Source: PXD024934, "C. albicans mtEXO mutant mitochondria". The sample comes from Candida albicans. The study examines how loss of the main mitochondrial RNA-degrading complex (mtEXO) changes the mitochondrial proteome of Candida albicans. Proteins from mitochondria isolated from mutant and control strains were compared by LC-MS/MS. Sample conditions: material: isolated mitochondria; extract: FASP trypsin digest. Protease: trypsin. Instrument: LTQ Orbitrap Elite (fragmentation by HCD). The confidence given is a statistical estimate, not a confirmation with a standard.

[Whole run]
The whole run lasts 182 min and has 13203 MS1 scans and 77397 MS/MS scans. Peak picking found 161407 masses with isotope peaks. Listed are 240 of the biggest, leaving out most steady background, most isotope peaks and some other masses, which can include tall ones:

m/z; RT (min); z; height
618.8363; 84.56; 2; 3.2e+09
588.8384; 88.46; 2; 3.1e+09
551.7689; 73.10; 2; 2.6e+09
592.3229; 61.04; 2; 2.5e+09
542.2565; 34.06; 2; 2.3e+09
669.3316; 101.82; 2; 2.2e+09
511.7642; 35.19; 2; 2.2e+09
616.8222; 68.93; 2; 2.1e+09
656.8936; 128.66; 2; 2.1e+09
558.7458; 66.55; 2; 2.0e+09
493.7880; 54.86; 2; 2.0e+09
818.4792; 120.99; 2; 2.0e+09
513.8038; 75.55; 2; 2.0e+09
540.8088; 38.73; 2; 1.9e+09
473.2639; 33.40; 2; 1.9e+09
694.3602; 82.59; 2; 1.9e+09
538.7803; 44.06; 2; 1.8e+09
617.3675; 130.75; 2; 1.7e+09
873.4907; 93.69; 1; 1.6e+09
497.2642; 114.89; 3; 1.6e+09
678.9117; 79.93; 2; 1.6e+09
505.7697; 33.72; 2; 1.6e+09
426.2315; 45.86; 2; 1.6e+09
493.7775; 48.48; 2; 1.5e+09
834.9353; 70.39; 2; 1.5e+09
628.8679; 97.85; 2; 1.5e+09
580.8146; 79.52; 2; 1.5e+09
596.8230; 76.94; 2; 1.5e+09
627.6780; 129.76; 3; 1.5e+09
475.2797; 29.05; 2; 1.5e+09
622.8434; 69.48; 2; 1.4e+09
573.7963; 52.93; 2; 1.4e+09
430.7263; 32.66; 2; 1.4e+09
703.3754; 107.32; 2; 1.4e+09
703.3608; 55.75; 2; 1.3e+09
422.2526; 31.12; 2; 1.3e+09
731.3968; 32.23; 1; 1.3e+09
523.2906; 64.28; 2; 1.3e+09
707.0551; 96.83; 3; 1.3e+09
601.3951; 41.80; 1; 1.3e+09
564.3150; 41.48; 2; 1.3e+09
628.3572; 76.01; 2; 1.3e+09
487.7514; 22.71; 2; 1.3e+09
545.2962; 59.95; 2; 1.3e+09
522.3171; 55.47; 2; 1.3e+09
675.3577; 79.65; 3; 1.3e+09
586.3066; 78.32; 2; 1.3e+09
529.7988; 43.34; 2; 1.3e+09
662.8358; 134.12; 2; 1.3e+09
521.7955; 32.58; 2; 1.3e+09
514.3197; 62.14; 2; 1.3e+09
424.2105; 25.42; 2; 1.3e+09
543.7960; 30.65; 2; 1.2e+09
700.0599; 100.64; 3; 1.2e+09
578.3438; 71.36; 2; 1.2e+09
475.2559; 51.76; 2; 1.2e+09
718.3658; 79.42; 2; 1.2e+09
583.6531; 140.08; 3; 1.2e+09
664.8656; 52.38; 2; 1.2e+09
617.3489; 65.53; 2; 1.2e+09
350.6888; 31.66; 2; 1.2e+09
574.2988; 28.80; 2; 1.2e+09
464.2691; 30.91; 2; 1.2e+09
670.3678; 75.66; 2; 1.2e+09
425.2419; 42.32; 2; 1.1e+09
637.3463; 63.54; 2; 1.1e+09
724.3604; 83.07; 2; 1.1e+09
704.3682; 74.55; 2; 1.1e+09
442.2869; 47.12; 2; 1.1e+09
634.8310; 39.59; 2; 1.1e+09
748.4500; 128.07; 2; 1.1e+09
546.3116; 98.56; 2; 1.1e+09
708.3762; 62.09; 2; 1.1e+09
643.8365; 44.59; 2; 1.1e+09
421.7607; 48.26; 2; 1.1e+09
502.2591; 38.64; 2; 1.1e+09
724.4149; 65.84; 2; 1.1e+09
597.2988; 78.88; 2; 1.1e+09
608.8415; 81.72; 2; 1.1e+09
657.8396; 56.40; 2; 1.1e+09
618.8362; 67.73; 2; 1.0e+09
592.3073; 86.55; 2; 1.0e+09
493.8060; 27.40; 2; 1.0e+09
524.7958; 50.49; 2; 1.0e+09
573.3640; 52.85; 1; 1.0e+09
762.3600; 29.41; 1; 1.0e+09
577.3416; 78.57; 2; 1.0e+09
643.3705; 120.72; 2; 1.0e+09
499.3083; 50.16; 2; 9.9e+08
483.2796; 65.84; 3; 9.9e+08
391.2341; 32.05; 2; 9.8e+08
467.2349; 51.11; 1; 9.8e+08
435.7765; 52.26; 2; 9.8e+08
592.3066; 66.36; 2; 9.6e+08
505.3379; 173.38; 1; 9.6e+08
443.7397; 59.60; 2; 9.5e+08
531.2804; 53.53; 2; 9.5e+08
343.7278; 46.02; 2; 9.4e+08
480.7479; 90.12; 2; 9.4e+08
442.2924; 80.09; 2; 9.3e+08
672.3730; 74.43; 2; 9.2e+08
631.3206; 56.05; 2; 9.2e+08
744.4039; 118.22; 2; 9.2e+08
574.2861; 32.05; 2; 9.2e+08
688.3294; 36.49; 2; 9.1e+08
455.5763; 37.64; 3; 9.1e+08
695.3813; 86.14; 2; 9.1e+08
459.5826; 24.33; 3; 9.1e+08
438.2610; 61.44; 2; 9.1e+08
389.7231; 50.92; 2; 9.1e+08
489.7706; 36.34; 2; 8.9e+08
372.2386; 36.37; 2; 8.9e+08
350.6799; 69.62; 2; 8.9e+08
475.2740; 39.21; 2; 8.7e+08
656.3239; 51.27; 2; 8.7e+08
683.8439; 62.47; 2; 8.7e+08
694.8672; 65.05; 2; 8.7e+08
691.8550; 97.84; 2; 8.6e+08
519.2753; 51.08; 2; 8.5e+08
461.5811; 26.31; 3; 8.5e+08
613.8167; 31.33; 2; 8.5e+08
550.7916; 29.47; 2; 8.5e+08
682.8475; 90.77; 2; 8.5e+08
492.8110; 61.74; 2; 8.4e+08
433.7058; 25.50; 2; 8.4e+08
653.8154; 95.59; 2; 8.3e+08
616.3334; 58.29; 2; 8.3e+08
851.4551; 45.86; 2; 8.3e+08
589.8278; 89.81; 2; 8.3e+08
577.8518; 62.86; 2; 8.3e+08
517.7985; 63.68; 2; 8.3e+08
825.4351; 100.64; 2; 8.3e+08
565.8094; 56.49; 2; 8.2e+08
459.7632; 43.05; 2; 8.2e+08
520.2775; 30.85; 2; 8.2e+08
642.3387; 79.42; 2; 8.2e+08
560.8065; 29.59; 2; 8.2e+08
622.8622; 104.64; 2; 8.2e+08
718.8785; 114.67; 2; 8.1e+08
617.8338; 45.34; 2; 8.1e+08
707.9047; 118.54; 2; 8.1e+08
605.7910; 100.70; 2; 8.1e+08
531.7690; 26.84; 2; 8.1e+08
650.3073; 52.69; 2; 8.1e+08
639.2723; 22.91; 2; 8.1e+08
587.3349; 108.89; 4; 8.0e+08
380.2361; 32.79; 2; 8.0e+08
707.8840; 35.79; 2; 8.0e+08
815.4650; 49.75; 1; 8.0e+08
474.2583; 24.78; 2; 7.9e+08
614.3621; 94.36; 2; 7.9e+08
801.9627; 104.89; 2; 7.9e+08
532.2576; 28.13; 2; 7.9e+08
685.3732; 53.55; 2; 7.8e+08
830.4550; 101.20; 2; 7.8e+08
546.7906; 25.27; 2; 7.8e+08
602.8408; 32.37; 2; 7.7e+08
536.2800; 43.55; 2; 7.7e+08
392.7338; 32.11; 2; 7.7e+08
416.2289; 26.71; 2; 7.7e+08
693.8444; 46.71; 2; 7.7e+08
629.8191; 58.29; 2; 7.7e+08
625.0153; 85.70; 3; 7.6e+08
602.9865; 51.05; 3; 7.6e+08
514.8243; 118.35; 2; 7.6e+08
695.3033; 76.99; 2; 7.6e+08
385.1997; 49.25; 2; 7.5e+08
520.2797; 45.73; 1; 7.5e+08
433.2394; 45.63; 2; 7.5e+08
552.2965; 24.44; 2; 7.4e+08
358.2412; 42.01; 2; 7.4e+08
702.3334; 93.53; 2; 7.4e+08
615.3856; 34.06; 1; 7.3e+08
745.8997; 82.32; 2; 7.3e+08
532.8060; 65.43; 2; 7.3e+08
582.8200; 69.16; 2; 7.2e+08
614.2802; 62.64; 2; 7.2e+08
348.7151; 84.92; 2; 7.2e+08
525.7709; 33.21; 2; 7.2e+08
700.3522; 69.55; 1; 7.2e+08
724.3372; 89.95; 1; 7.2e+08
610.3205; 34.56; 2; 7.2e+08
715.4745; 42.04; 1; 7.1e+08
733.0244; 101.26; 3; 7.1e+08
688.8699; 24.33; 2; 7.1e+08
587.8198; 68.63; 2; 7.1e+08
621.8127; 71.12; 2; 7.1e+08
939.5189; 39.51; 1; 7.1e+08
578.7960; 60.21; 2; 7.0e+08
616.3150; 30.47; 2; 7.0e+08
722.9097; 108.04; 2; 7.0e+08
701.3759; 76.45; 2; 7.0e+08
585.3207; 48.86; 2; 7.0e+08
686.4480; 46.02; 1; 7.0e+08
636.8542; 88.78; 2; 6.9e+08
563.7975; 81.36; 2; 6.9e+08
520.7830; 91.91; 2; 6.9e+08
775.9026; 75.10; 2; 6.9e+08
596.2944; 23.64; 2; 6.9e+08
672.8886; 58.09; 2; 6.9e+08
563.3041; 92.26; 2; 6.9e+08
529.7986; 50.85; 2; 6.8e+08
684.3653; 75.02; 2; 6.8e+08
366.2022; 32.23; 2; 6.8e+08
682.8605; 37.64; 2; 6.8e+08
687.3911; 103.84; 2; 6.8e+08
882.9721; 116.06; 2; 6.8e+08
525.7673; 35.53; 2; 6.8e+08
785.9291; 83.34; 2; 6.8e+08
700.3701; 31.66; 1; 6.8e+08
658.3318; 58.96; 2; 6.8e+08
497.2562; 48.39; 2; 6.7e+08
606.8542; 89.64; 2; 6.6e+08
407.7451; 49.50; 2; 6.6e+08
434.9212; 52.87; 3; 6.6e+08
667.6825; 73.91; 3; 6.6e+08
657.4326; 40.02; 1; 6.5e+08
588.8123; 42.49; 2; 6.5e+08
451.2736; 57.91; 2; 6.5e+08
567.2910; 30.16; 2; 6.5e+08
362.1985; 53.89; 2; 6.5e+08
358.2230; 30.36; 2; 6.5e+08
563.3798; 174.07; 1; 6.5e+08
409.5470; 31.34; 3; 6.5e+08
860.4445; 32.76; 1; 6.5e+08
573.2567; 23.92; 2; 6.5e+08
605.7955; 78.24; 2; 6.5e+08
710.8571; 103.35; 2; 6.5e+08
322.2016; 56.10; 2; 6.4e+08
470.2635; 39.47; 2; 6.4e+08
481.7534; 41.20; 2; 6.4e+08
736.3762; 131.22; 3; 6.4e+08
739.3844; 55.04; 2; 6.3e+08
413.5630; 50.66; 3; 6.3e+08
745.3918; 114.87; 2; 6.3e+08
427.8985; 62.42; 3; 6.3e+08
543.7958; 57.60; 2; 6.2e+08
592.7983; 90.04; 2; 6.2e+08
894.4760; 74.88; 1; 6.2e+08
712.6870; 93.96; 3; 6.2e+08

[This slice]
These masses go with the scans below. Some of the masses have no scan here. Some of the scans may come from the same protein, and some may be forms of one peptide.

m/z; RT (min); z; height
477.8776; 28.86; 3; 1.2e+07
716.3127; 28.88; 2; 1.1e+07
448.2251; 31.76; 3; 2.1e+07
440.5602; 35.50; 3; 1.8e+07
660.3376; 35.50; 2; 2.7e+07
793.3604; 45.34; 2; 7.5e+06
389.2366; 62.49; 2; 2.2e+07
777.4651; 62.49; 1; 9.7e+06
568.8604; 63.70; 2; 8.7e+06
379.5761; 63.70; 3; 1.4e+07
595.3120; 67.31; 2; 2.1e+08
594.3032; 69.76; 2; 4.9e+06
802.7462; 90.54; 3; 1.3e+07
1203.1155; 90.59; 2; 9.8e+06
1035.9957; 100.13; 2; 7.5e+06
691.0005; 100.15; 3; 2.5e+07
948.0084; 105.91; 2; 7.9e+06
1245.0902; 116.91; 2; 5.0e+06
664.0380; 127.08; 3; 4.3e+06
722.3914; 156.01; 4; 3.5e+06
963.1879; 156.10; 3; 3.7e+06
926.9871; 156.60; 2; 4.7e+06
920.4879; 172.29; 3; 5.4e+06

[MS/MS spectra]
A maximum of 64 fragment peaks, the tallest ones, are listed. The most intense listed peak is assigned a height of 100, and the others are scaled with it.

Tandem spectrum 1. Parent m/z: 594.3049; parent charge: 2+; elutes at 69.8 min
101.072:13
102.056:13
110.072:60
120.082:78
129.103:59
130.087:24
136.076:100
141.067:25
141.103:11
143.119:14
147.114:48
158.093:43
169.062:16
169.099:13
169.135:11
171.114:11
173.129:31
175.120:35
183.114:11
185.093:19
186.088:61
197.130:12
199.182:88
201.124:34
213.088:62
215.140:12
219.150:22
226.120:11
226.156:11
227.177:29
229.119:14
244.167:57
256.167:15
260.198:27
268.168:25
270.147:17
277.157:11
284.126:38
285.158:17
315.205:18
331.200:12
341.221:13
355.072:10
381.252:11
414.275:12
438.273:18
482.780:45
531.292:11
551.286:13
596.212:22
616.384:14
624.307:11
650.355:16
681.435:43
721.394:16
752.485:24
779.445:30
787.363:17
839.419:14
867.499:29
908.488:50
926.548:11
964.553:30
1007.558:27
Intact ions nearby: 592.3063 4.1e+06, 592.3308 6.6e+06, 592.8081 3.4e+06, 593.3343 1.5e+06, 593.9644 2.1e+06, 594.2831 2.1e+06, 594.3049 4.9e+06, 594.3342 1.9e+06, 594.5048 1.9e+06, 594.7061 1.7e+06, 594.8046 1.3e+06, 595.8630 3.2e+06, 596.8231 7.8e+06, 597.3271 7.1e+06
Identified fragments: 102.056 Imm-E, 120.082 Imm-F, 129.103 y1-H2O, 130.087 y1-NH3, 136.076 Imm-Y, 147.114 y1, 173.129 a2, 183.114 b2-H2O, 201.124 b2, 270.147 b3-H2O, 624.307 y5, 787.363 y6
Interpretation: LSSLYSNFEK
Conf.: 0.90

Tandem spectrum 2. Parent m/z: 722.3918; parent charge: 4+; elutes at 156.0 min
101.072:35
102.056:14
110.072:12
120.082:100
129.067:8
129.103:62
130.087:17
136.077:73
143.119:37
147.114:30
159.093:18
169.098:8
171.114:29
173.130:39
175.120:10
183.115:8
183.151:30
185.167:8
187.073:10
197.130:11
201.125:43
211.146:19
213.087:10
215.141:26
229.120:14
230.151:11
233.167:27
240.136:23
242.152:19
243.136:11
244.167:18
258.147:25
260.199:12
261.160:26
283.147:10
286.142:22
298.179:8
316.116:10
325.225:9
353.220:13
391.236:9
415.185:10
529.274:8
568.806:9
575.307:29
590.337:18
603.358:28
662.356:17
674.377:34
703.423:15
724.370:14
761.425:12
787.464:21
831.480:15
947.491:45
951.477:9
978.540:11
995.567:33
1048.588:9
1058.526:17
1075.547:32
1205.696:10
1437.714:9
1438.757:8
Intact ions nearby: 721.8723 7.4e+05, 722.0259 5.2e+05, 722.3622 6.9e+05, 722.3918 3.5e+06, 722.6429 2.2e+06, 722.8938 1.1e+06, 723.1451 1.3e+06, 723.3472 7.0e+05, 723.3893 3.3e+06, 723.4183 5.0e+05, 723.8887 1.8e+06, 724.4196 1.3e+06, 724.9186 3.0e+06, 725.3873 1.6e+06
Identified fragments: 101.072 Imm-Q, 102.056 Imm-E, 120.082 Imm-F, 129.103 y1-H2O, 130.087 y1-NH3, 136.077 Imm-Y, 147.114 y1, 260.199 y2, 286.142 internal VGE, 316.116 internal GEE, 415.185 internal VGEE, 575.307 y5, 590.337 b5, 674.377 y6, 703.423 b6, 787.464 y7, 831.480 b7, 978.540 b8
Interpretation: KNLSFIQFIETKPDFYQIVGEEIK
Conf.: 0.90

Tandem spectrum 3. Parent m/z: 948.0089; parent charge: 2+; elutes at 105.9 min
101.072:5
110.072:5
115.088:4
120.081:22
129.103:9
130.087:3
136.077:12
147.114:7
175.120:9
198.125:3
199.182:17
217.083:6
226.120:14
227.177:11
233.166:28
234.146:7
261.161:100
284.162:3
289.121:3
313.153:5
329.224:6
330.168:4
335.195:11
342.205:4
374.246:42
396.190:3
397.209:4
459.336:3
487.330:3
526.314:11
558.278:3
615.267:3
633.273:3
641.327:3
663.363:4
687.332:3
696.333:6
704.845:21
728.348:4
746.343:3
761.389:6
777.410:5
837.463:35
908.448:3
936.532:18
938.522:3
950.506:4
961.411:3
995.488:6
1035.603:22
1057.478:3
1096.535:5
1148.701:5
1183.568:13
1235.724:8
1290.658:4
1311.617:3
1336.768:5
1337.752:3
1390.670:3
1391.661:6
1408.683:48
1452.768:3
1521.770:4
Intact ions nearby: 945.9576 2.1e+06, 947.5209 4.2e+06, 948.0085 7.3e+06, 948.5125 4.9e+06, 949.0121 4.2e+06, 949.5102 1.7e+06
Identified fragments: 101.072 Imm-Q, 120.081 Imm-F, 129.103 y1-H2O, 130.087 y1-NH3, 147.114 y1, 198.125 internal PQ-CO, 226.120 internal PQ, 233.166 a2, 234.146 y2, 261.161 b2, 313.153 internal PQS, 335.195 y3, 374.246 b3, 459.336 a4, 487.330 b4, 663.363 y6, 696.333 y13-NH3^2, 704.845 y13^2, 761.389 y14^2, 777.410 y7, 908.448 y8, 995.488 y9, 1096.535 y10, 1183.568 y11, 1311.617 y12, 1390.670 y13-H2O, 1391.661 y13-NH3, 1408.683 y13, 1521.770 y14
Interpretation: FLILPQSTSMNNTITSK
Conf.: 0.99
Probably mixed in: LLDTDTSIVVPVDTHIR, charge 2, m/z 947.52; its peaks: 175.120 y1, 227.177 b2, 342.205 b3, 526.314 y4, 558.278 b5, 837.463 y7, 936.532 y8, 1035.603 y9, 1235.724 y11, 1336.768 y12

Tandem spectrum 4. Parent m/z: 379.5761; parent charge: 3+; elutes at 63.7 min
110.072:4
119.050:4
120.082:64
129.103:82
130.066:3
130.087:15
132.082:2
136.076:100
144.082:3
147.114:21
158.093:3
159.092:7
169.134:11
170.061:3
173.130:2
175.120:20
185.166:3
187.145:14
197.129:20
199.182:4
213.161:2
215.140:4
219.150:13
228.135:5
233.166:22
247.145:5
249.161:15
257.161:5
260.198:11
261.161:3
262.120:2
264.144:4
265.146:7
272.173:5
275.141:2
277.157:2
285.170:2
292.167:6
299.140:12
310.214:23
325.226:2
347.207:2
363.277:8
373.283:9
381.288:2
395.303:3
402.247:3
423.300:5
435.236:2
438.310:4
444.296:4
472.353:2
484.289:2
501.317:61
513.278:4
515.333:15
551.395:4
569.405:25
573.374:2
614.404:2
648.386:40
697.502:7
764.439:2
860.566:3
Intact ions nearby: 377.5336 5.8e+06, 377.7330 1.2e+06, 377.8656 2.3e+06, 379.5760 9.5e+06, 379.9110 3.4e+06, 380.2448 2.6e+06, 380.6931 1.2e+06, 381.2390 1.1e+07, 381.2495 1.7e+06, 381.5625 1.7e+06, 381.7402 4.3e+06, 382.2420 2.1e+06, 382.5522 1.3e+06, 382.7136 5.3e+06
Identified fragments: 129.103 y1-H2O, 130.087 y1-NH3, 136.076 Imm-Y, 147.114 y1, 187.145 y3^2, 249.161 a2, 260.198 y2, 277.157 b2, 310.214 internal PVL, 325.226 internal KPV, 373.283 y3, 423.300 internal PVLL, 438.310 internal KPVL, 472.353 y4, 569.405 y5, 697.502 y6, 764.439 b6, 860.566 y7
Interpretation: LYYKPVLLK
Conf.: 0.99

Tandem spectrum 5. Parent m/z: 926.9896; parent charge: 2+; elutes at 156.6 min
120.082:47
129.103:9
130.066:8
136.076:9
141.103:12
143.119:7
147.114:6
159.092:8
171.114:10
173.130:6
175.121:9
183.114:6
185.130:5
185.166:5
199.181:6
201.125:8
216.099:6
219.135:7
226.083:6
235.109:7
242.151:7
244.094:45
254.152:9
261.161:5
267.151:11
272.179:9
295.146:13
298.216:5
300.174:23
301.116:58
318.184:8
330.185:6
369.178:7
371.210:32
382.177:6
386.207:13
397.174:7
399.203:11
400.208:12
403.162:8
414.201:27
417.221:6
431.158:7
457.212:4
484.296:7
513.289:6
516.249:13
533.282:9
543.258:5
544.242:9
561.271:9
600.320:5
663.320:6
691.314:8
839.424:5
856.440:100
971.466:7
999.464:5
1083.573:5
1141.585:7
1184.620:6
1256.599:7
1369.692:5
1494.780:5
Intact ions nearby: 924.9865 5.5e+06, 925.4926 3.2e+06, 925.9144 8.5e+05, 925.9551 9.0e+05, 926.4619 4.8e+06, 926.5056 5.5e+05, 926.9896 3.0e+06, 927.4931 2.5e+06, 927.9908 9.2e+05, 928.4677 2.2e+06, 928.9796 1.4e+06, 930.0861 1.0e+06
Identified fragments: 159.092 Imm-W, 175.121 y1, 272.179 a2, 298.216 internal ALL, 300.174 b2, 371.210 b3, 484.296 b4, 533.282 y4, 839.424 y7-NH3, 856.440 y7, 971.466 y8, 1141.585 y10, 1256.599 y11, 1369.692 y12
Interpretation: LWALLDGIDPPENMIR
Conf.: 0.99

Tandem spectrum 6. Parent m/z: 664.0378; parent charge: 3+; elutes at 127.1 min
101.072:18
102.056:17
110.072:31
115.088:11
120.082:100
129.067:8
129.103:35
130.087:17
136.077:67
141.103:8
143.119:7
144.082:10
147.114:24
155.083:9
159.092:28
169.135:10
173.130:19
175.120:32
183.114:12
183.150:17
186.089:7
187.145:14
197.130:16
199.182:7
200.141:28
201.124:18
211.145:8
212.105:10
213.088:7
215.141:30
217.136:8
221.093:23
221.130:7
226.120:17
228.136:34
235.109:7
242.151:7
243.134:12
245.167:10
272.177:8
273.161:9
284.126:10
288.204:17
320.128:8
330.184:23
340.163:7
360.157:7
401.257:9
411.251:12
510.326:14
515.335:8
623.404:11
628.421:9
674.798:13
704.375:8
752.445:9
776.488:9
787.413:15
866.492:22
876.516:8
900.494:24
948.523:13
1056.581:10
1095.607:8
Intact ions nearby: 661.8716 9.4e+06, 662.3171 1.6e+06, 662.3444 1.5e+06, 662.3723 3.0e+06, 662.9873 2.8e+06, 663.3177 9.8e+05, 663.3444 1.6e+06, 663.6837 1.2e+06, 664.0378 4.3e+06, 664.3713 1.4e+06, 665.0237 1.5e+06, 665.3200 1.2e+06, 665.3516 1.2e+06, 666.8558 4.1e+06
Identified fragments: 101.072 Imm-Q, 102.056 Imm-E, 110.072 Imm-H, 136.077 Imm-Y, 175.120 y1, 221.093 b2, 226.120 internal GAP, 340.163 internal PQN, 411.251 y3, 623.404 y5, 752.445 y6, 866.492 y7
Interpretation: YGAPQNLGPIINELVVHR
Conf.: 0.90

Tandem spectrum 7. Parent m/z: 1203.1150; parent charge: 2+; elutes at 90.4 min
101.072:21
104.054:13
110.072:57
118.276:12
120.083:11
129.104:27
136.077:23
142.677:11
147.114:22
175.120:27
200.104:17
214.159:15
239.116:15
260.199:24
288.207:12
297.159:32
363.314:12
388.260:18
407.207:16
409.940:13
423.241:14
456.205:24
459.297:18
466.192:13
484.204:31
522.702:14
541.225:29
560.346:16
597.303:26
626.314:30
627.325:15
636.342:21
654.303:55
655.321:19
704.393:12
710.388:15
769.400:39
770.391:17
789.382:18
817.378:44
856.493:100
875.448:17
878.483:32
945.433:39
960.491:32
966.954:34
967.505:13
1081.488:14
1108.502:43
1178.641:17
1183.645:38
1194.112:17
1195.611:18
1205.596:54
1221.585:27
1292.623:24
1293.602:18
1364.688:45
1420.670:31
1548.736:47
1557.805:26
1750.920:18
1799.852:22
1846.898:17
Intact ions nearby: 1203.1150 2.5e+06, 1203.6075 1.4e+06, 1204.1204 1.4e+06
Identified fragments: 101.072 Imm-Q, 104.054 Imm-M, 110.072 Imm-H, 129.104 y1-H2O, 136.077 Imm-Y, 147.114 y1, 200.104 internal AQ, 239.116 internal TH, 260.199 y2, 297.159 internal QPA, 388.260 y3, 456.205 a5, 459.297 y4, 466.192 b5-H2O, 484.204 b5, 541.225 b6, 560.346 y5, 597.303 internal PAQTAQ, 626.314 a7, 654.303 b7, 789.382 a8, 817.378 b8, 856.493 y8, 945.433 b9, 1108.502 b10, 1183.645 y11, 1194.112 precursor-NH3^2, 1221.585 b11, 1292.623 b12, 1420.670 b13, 1548.736 b14, 1750.920 y15
Interpretation: GGMTHGLYQYLAQQPAQTAQIK isolated at M+1
Conf.: 0.99

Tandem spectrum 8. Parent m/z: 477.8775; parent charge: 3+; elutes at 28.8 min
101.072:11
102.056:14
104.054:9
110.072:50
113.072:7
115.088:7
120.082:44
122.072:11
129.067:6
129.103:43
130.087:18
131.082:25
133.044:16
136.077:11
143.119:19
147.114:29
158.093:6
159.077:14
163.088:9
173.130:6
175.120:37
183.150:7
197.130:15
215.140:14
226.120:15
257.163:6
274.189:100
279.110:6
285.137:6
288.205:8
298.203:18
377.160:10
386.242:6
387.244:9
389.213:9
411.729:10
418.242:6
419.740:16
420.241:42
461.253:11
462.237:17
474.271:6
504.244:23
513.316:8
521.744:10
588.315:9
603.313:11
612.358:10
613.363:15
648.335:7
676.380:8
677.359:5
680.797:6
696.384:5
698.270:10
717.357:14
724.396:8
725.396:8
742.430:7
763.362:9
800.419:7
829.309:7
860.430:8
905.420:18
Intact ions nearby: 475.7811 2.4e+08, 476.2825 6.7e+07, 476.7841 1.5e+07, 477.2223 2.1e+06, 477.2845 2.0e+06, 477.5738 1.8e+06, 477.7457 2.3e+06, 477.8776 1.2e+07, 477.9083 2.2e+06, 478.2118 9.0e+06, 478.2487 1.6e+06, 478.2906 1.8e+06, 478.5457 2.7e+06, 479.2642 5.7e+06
Identified fragments: 104.054 Imm-M, 110.072 Imm-H, 131.082 a2, 133.044 Imm-C(cam), 158.093 y1-NH3, 159.077 b2, 175.120 y1, 257.163 y2-NH3, 274.189 y2, 389.213 y3, 504.244 y4, 521.744 y9^2, 603.313 y5, 680.797 y12^2, 698.270 b7, 829.309 b8, 905.420 y8
Interpretation: ASC(+57.02)AHGNMVDDVR
Conf.: 0.99

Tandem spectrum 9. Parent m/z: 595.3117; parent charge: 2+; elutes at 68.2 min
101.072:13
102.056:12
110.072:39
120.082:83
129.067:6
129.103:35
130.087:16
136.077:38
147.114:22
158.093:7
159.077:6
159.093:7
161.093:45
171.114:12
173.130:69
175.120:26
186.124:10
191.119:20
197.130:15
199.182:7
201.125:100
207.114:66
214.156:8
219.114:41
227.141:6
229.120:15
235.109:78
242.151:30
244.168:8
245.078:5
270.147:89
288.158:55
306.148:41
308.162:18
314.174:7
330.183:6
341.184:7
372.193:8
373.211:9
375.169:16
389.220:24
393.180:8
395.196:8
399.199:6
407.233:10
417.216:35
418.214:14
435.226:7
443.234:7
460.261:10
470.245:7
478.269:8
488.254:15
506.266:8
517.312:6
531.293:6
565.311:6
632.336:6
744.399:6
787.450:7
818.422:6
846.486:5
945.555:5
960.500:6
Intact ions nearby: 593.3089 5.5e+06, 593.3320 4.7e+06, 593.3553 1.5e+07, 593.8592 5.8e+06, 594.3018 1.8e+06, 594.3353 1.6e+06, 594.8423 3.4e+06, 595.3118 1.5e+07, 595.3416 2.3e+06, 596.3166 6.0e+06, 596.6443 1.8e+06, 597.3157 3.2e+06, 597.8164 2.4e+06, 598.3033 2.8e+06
Identified fragments: 102.056 Imm-E, 158.093 y1-NH3, 159.093 Imm-W, 175.120 y1, 201.125 a2, 229.120 b2, 308.162 y6-NH3^2, 330.183 y3-NH3, 517.312 y5, 632.336 y6, 818.422 y7, 960.500 y9
Interpretation: VEAAWDAVATR isolated at M+1
Conf.: 0.65

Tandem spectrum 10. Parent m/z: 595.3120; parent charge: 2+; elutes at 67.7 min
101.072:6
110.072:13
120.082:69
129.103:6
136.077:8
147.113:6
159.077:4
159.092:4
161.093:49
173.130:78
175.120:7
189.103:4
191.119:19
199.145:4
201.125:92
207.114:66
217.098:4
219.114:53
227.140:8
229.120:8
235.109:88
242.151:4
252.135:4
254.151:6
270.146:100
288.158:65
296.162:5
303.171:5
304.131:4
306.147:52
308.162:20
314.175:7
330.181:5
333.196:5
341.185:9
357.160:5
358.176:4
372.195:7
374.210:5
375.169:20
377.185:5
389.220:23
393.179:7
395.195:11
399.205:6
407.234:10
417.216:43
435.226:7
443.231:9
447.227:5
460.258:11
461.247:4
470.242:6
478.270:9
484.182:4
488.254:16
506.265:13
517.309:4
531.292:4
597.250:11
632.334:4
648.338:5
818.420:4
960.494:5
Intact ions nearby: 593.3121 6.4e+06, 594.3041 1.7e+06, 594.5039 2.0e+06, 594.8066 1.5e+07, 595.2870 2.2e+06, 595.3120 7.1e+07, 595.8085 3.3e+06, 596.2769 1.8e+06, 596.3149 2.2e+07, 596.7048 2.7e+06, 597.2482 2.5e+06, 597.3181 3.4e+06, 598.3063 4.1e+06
Identified fragments: 159.092 Imm-W, 175.120 y1, 201.125 a2, 229.120 b2, 308.162 y6-NH3^2, 330.181 y3-NH3, 517.309 y5, 632.334 y6, 818.420 y7, 960.494 y9
Interpretation: VEAAWDAVATR isolated at M+1
Conf.: 0.30

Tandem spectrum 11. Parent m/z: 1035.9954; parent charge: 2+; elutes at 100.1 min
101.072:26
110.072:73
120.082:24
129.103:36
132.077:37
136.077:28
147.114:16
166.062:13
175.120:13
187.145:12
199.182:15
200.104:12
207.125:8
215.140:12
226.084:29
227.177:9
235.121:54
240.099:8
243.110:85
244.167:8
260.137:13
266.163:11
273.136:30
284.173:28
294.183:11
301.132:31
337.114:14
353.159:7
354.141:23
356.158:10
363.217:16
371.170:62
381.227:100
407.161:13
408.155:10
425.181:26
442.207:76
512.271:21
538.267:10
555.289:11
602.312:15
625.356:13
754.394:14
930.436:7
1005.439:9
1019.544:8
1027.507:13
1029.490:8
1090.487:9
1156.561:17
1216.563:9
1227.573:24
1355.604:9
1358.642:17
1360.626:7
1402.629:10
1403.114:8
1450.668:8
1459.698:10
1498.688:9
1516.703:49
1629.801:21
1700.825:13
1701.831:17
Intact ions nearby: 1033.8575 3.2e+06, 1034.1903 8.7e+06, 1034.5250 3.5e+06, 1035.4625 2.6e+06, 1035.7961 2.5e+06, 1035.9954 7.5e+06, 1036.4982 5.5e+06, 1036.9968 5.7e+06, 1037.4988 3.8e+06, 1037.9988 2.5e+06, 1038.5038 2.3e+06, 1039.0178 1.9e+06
Identified fragments: 101.072 Imm-Q, 110.072 Imm-H, 129.103 y1-H2O, 147.114 y1, 200.104 internal QA, 207.125 internal PH-CO, 226.084 b2-NH3, 235.121 internal PH, 243.110 b2, 266.163 y2-H2O, 284.173 y2, 353.159 b3-H2O, 354.141 b3-NH3, 363.217 y3-H2O, 371.170 b3, 381.227 y3, 425.181 b4-NH3, 442.207 b4, 512.271 y4, 538.267 b5-NH3, 555.289 b5, 625.356 y5, 754.394 y6, 1027.507 y8, 1156.561 y9, 1227.573 y10, 1358.642 y11, 1459.698 y12, 1498.688 y13-H2O, 1516.703 y13, 1629.801 y14, 1700.825 y15, 1701.831 y15 isotope
Interpretation: NQQALGTMAEC(+57.02)IELMPHK
Conf.: 0.99

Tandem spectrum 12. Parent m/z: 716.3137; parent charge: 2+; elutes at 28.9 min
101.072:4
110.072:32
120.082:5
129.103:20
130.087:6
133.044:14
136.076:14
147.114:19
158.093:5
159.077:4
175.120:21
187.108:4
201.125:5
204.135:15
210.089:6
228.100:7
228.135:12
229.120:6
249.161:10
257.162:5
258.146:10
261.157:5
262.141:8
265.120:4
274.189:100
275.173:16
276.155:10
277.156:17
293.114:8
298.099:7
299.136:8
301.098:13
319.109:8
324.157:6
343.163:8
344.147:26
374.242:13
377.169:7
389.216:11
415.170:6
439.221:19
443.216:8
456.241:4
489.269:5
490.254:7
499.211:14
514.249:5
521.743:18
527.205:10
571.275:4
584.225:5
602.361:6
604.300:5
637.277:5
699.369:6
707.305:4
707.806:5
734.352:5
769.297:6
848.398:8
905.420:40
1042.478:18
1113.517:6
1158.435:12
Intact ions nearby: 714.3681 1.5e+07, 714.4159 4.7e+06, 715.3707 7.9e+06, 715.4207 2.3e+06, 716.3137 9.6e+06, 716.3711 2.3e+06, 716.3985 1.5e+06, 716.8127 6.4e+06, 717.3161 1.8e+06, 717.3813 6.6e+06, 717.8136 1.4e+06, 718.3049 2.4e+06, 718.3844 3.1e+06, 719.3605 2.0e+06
Same neutral mass as scan 8, in a different charge state and at about the same time. Recurring here: scan 8's b2, y1, y2, y3, y8 and y9^2.
Identified fragments: 110.072 Imm-H, 133.044 Imm-C(cam), 158.093 y1-NH3, 159.077 b2, 175.120 y1, 257.162 y2-NH3, 274.189 y2, 301.098 b3-H2O, 319.109 b3, 389.216 y3, 499.211 a5, 521.743 y9^2, 527.205 b5, 584.225 b6, 637.277 y11^2, 707.305 precursor-H2O^2, 707.806 precursor-NH3^2, 734.352 y6, 848.398 y7, 905.420 y8, 1042.478 y9, 1113.517 y10, 1158.435 b11
Interpretation: ASC(+57.02)AHGNMVDDVR
Conf.: 0.99

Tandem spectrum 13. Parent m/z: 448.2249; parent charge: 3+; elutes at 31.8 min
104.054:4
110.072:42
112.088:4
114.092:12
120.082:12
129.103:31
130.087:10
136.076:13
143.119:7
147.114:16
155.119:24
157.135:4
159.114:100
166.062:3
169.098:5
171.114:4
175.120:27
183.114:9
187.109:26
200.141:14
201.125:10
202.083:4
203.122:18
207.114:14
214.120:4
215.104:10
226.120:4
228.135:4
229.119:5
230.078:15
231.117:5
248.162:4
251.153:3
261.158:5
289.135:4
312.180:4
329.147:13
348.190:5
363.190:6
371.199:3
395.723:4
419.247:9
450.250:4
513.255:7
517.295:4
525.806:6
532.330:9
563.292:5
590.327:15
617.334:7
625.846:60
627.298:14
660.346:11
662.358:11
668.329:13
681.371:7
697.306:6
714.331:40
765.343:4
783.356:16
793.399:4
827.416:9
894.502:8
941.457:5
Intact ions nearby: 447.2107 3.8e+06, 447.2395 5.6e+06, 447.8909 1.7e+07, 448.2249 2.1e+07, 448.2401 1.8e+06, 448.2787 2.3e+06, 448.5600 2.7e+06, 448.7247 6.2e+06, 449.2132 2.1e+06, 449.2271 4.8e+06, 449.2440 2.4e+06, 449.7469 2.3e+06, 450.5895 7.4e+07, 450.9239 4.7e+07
Identified fragments: 110.072 Imm-H, 112.088 Imm-R-NH3, 159.114 a2, 169.098 b2-H2O, 175.120 y1, 187.109 b2, 312.180 y2, 329.147 internal VDN, 513.255 y4, 627.298 y5, 697.306 y6-NH3, 714.331 y6, 827.416 y7, 941.457 y8
Interpretation: SVVDNLSNSNHR isolated at M+1
Conf.: 0.99

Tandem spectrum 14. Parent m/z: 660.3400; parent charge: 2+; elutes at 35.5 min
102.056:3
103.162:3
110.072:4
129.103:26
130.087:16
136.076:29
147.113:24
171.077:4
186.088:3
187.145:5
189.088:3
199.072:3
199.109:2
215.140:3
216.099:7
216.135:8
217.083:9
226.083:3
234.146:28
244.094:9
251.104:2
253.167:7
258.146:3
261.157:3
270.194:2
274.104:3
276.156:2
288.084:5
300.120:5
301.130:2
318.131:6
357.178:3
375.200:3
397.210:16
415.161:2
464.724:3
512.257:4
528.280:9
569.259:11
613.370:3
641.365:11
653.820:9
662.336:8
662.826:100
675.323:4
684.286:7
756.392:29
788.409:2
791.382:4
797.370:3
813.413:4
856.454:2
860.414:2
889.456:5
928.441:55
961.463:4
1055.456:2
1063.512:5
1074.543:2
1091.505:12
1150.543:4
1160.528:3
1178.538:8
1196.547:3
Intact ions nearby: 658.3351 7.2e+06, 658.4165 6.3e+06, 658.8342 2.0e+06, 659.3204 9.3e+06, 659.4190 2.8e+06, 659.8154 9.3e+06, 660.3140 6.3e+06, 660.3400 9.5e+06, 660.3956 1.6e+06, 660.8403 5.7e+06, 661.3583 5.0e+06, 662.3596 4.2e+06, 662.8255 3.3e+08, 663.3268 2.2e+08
Identified fragments: 110.072 Imm-H, 129.103 y1-H2O, 130.087 y1-NH3, 136.076 Imm-Y, 147.113 y1, 189.088 a2, 199.072 b2-H2O, 217.083 b2, 261.157 y2, 300.120 b3-H2O, 318.131 b3, 375.200 y3, 512.257 y4, 675.323 y5, 788.409 y6, 889.456 y7
Interpretation: TDTLTIYHNNK
Conf.: 0.99

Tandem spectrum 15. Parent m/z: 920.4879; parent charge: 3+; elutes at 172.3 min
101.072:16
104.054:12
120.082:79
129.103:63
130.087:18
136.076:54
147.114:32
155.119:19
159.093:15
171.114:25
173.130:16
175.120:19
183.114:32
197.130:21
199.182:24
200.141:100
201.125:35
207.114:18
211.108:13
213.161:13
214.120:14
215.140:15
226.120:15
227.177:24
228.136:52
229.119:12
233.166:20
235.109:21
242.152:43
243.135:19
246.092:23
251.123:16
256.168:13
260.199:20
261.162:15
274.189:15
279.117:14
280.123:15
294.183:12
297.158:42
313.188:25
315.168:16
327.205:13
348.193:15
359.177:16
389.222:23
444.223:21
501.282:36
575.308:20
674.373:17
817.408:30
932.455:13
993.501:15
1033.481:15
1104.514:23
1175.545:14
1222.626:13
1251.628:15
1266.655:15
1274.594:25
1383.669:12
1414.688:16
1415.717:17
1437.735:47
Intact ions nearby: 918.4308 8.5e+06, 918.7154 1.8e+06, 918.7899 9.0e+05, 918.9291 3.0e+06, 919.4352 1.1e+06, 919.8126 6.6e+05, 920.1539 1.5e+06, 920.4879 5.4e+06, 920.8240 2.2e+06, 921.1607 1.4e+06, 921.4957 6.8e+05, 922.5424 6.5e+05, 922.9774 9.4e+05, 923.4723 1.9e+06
Identified fragments: 101.072 Imm-Q, 120.082 Imm-F, 129.103 y1-H2O, 130.087 y1-NH3, 136.076 Imm-Y, 147.114 y1, 200.141 a2, 211.108 b2-NH3, 228.136 b2, 260.199 y2, 297.158 b3-H2O, 315.168 b3, 327.205 internal TKP, 348.193 internal LSF, 389.222 internal FIQ, 444.223 b4-H2O, 575.308 y5, 674.373 y6, 1437.735 y12
Interpretation: NLSFIQFIETKPDFYQIVGEEIK isolated at M+1
Conf.: 0.85
Other contenders: NLSFIQ(+0.98)FIETKPDFYQIVGEEIK (0.05)

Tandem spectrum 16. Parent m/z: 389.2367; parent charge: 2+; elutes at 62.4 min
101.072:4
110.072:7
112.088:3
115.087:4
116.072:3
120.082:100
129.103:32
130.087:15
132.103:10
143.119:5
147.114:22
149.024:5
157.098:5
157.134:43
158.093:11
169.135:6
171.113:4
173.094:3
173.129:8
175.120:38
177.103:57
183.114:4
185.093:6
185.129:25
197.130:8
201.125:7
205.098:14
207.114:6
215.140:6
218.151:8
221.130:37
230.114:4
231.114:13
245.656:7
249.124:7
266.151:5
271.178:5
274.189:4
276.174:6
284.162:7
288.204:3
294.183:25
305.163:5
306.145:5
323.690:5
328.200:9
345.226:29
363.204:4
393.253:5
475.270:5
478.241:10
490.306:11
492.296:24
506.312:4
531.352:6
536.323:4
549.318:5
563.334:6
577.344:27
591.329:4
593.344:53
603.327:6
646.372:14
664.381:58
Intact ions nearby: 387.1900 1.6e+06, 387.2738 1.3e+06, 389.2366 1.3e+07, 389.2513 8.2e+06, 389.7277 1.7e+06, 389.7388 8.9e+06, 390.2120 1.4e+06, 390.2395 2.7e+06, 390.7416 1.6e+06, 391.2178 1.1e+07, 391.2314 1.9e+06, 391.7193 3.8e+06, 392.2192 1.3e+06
Identified fragments: 112.088 Imm-R-NH3, 120.082 Imm-F, 143.119 internal GL-CO, 157.134 a2, 158.093 y1-NH3, 171.113 internal GL, 173.094 internal AT, 175.120 y1, 177.103 internal FG-CO, 185.129 b2, 205.098 internal FG, 221.130 internal TF-CO, 231.114 internal TF-H2O, 249.124 internal TF, 271.178 y2-NH3, 288.204 y2, 306.145 internal TFG, 323.690 y6-H2O^2, 328.200 y3-NH3, 345.226 y3, 475.270 y4-NH3, 492.296 y4, 593.344 y5, 646.372 y6-H2O, 664.381 y6
Interpretation: LATFGLR
Conf.: 0.98

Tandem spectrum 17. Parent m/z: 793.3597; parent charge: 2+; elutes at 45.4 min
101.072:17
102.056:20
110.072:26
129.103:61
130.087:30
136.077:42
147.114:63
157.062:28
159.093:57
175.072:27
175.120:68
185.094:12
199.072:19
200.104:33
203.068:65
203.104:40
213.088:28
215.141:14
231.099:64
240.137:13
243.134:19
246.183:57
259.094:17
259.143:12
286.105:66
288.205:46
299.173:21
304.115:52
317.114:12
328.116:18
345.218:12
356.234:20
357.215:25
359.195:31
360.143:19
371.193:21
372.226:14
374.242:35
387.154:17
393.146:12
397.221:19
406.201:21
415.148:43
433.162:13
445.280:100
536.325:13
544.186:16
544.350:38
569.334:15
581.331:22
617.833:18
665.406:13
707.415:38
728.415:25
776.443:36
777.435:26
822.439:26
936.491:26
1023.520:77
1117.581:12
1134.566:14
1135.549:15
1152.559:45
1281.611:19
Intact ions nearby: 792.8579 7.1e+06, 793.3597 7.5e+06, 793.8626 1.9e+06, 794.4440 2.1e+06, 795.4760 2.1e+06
Identified fragments: 101.072 Imm-Q, 102.056 Imm-E, 129.103 y1-H2O, 130.087 y1-NH3, 136.077 Imm-Y, 147.114 y1, 175.072 a2, 200.104 internal AQ, 203.068 b2, 203.104 internal TE-CO, 213.088 internal TE-H2O, 231.099 internal TE, 246.183 y2, 259.094 internal EE, 286.105 b3-H2O, 299.173 internal VAQ, 304.115 b3, 317.114 internal SND, 356.234 y3-H2O, 357.215 y3-NH3, 360.143 internal TEE, 374.242 y3, 393.146 internal NDY, 415.148 b4-H2O, 433.162 b4, 445.280 y4, 544.186 b5-H2O, 544.350 y5, 707.415 y6, 822.439 y7, 936.491 y8, 1023.520 y9, 1135.549 y10-NH3, 1152.559 y10, 1281.611 y11
Interpretation: SDTEESNDYVAQVK isolated at M+1
Conf.: 0.99

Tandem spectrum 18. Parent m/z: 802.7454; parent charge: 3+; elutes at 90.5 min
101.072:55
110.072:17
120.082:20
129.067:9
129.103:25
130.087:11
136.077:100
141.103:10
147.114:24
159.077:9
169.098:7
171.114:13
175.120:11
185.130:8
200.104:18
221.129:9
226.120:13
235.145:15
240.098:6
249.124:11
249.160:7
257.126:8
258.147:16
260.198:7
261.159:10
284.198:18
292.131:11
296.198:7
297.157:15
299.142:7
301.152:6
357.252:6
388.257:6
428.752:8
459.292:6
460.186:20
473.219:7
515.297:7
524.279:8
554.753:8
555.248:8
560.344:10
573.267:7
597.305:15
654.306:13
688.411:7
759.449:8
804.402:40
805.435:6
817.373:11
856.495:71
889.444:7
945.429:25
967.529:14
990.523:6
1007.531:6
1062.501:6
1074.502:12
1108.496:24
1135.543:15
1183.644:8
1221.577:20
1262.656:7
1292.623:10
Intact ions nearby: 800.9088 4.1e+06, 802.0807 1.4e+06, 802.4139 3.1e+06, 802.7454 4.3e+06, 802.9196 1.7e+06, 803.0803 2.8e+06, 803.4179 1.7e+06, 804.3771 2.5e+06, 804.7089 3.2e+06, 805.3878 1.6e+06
Identified fragments: 101.072 Imm-Q, 110.072 Imm-H, 129.103 y1-H2O, 130.087 y1-NH3, 136.077 Imm-Y, 141.103 internal PA-CO, 147.114 y1, 169.098 internal PA, 171.114 internal GL, 185.130 internal LA, 200.104 internal AQ, 226.120 internal QP, 257.126 internal QQ, 260.198 y2, 292.131 internal YQ, 297.157 internal QPA, 301.152 internal AQT, 388.257 y3, 428.752 y8^2, 459.292 y4, 473.219 b9^2, 554.753 b10^2, 560.344 y5, 597.305 internal PAQTAQ, 654.306 b7, 688.411 y6, 759.449 y7, 817.373 b8, 856.495 y8, 945.429 b9, 967.529 y9-NH3, 1108.496 b10, 1183.644 y11, 1221.577 b11, 1292.623 b12
Interpretation: GGMTHGLYQYLAQQPAQTAQIK isolated at M+2
Conf.: 0.99

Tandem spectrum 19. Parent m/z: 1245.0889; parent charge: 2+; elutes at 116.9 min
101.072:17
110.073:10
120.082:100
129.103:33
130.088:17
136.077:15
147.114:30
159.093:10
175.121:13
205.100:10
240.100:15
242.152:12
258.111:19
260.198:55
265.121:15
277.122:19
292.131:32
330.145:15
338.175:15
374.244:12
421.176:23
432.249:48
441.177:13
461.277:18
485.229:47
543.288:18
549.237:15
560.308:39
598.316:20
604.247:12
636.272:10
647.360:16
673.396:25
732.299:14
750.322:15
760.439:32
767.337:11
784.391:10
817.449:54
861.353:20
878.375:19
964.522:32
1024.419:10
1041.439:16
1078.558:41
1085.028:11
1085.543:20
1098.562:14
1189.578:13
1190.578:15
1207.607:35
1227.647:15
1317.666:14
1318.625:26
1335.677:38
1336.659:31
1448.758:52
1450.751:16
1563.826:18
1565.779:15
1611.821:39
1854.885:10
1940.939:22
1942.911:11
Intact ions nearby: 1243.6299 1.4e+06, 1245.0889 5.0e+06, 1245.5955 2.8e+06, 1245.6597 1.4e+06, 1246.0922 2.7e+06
Identified fragments: 101.072 Imm-Q, 120.082 Imm-F, 129.103 y1-H2O, 130.088 y1-NH3, 136.077 Imm-Y, 147.114 y1, 205.100 internal GF, 240.100 internal EQ-H2O, 242.152 internal LQ, 258.111 internal EQ, 260.198 y2, 277.122 internal FE, 292.131 b3, 330.145 internal QSN, 421.176 b4, 432.249 y4, 543.288 y5-NH3, 549.237 b5, 560.308 y5, 636.272 b6, 673.396 y6, 732.299 b7-H2O, 750.322 b7, 760.439 y7, 817.449 y8, 861.353 b8-NH3, 878.375 b8, 964.522 y9, 1024.419 b9-NH3, 1041.439 b9, 1078.558 y10, 1190.578 y11-NH3, 1207.607 y11, 1317.666 y12-H2O, 1318.625 y12-NH3, 1335.677 y12, 1448.758 y13, 1611.821 y14, 1940.939 y17
Interpretation: SGFEQSNQYLQENFGSLQGDIK
Conf.: 0.99

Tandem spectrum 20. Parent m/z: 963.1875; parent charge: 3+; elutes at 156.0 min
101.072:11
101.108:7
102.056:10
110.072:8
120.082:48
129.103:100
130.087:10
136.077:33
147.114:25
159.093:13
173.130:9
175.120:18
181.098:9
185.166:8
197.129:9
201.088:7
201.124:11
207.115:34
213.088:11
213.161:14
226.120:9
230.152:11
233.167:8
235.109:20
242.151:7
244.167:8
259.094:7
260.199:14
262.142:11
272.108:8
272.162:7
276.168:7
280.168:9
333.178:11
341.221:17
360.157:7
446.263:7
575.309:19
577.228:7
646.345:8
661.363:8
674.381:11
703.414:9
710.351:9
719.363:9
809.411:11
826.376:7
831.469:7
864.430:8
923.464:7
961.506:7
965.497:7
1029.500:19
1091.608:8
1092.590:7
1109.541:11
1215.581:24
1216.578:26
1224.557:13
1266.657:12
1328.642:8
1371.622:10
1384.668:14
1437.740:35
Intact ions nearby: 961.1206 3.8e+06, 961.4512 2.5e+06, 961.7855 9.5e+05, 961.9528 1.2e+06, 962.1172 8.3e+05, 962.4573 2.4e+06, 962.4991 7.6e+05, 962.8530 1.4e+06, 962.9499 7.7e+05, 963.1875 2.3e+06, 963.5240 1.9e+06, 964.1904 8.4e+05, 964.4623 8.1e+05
Identified fragments: 101.072 Imm-Q, 101.108 a1, 102.056 Imm-E, 120.082 Imm-F, 129.103 y1-H2O, 130.087 y1-NH3, 136.077 Imm-Y, 147.114 y1, 226.120 b2-NH3, 260.199 y2, 341.221 internal QIV, 360.157 internal PDF, 575.309 y5, 661.363 b11^2, 674.381 y6, 703.414 b6, 710.351 y12-H2O^2, 719.363 y12^2, 831.469 b7, 961.506 b8-NH3, 1091.608 b9, 1437.740 y12
Interpretation: KNLSFIQFIETKPDFYQIVGEEIK isolated at M+1
Conf.: 0.90

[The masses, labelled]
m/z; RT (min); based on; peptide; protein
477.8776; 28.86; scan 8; ASC(+57.02)AHGNMVDDVR; FRE10
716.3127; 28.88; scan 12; ASC(+57.02)AHGNMVDDVR; FRE10
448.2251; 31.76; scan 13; SVVDNLSNSNHR isolated at M+1; FRE10
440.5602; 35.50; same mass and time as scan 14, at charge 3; TDTLTIYHNNK; FRE10
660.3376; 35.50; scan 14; TDTLTIYHNNK; FRE10
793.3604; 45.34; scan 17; SDTEESNDYVAQVK isolated at M+1; FRE10
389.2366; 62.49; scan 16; LATFGLR; FRE10
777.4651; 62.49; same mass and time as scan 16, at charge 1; LATFGLR; FRE10
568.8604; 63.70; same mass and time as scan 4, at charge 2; LYYKPVLLK; FRE10
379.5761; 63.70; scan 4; LYYKPVLLK; FRE10
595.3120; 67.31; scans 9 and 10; VEAAWDAVATR isolated at M+1 (uncertain); FRE10, if the peptide is right
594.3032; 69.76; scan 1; LSSLYSNFEK; Uncharacterized protein (A0A1D8PM89)
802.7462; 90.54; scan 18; GGMTHGLYQYLAQQPAQTAQIK isolated at M+2; FRE10
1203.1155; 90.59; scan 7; GGMTHGLYQYLAQQPAQTAQIK isolated at M+1; FRE10
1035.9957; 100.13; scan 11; NQQALGTMAEC(+57.02)IELMPHK; FRE10
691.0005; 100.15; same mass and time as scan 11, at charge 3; NQQALGTMAEC(+57.02)IELMPHK; FRE10
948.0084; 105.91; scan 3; FLILPQSTSMNNTITSK; Protein YIF1 (Q59PS2)
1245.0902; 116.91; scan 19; SGFEQSNQYLQENFGSLQGDIK; Protein YIF1 (Q59PS2)
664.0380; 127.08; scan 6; YGAPQNLGPIINELVVHR; Uncharacterized protein (A0A1D8PM89)
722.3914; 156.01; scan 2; KNLSFIQFIETKPDFYQIVGEEIK; FRE10
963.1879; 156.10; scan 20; KNLSFIQFIETKPDFYQIVGEEIK isolated at M+1; FRE10
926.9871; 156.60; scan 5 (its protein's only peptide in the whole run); LWALLDGIDPPENMIR; GUP1 (rests on one peptide)
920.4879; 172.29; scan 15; NLSFIQFIETKPDFYQIVGEEIK isolated at M+1; FRE10

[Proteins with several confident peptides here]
- Scans 1 and 6: 2 peptides of Uncharacterized protein (CAALFM_C405160CA, A0A1D8PM89). These scans cover residues 19-28 and 88-105 of its 515 residues.
- Scans 2, 4, 7, 8, 11, 12, 13, 14, 15, 16, 17, 18 and 20: 10 peptides of ferric-chelate reductase (NADPH) (FRE10, Q59PA1). These scans cover residues 21-31, 62-79, 125-133, 421-427, 493-514, 625-662, 671-683 and 685-696 of its 706 residues. Scans 9 and 10 may belong here too.
- Scans 3 and 19: 2 peptides of Protein YIF1 (CAALFM_CR05700CA, Q59PS2). These scans cover residues 72-93 and 258-274 of its 300 residues.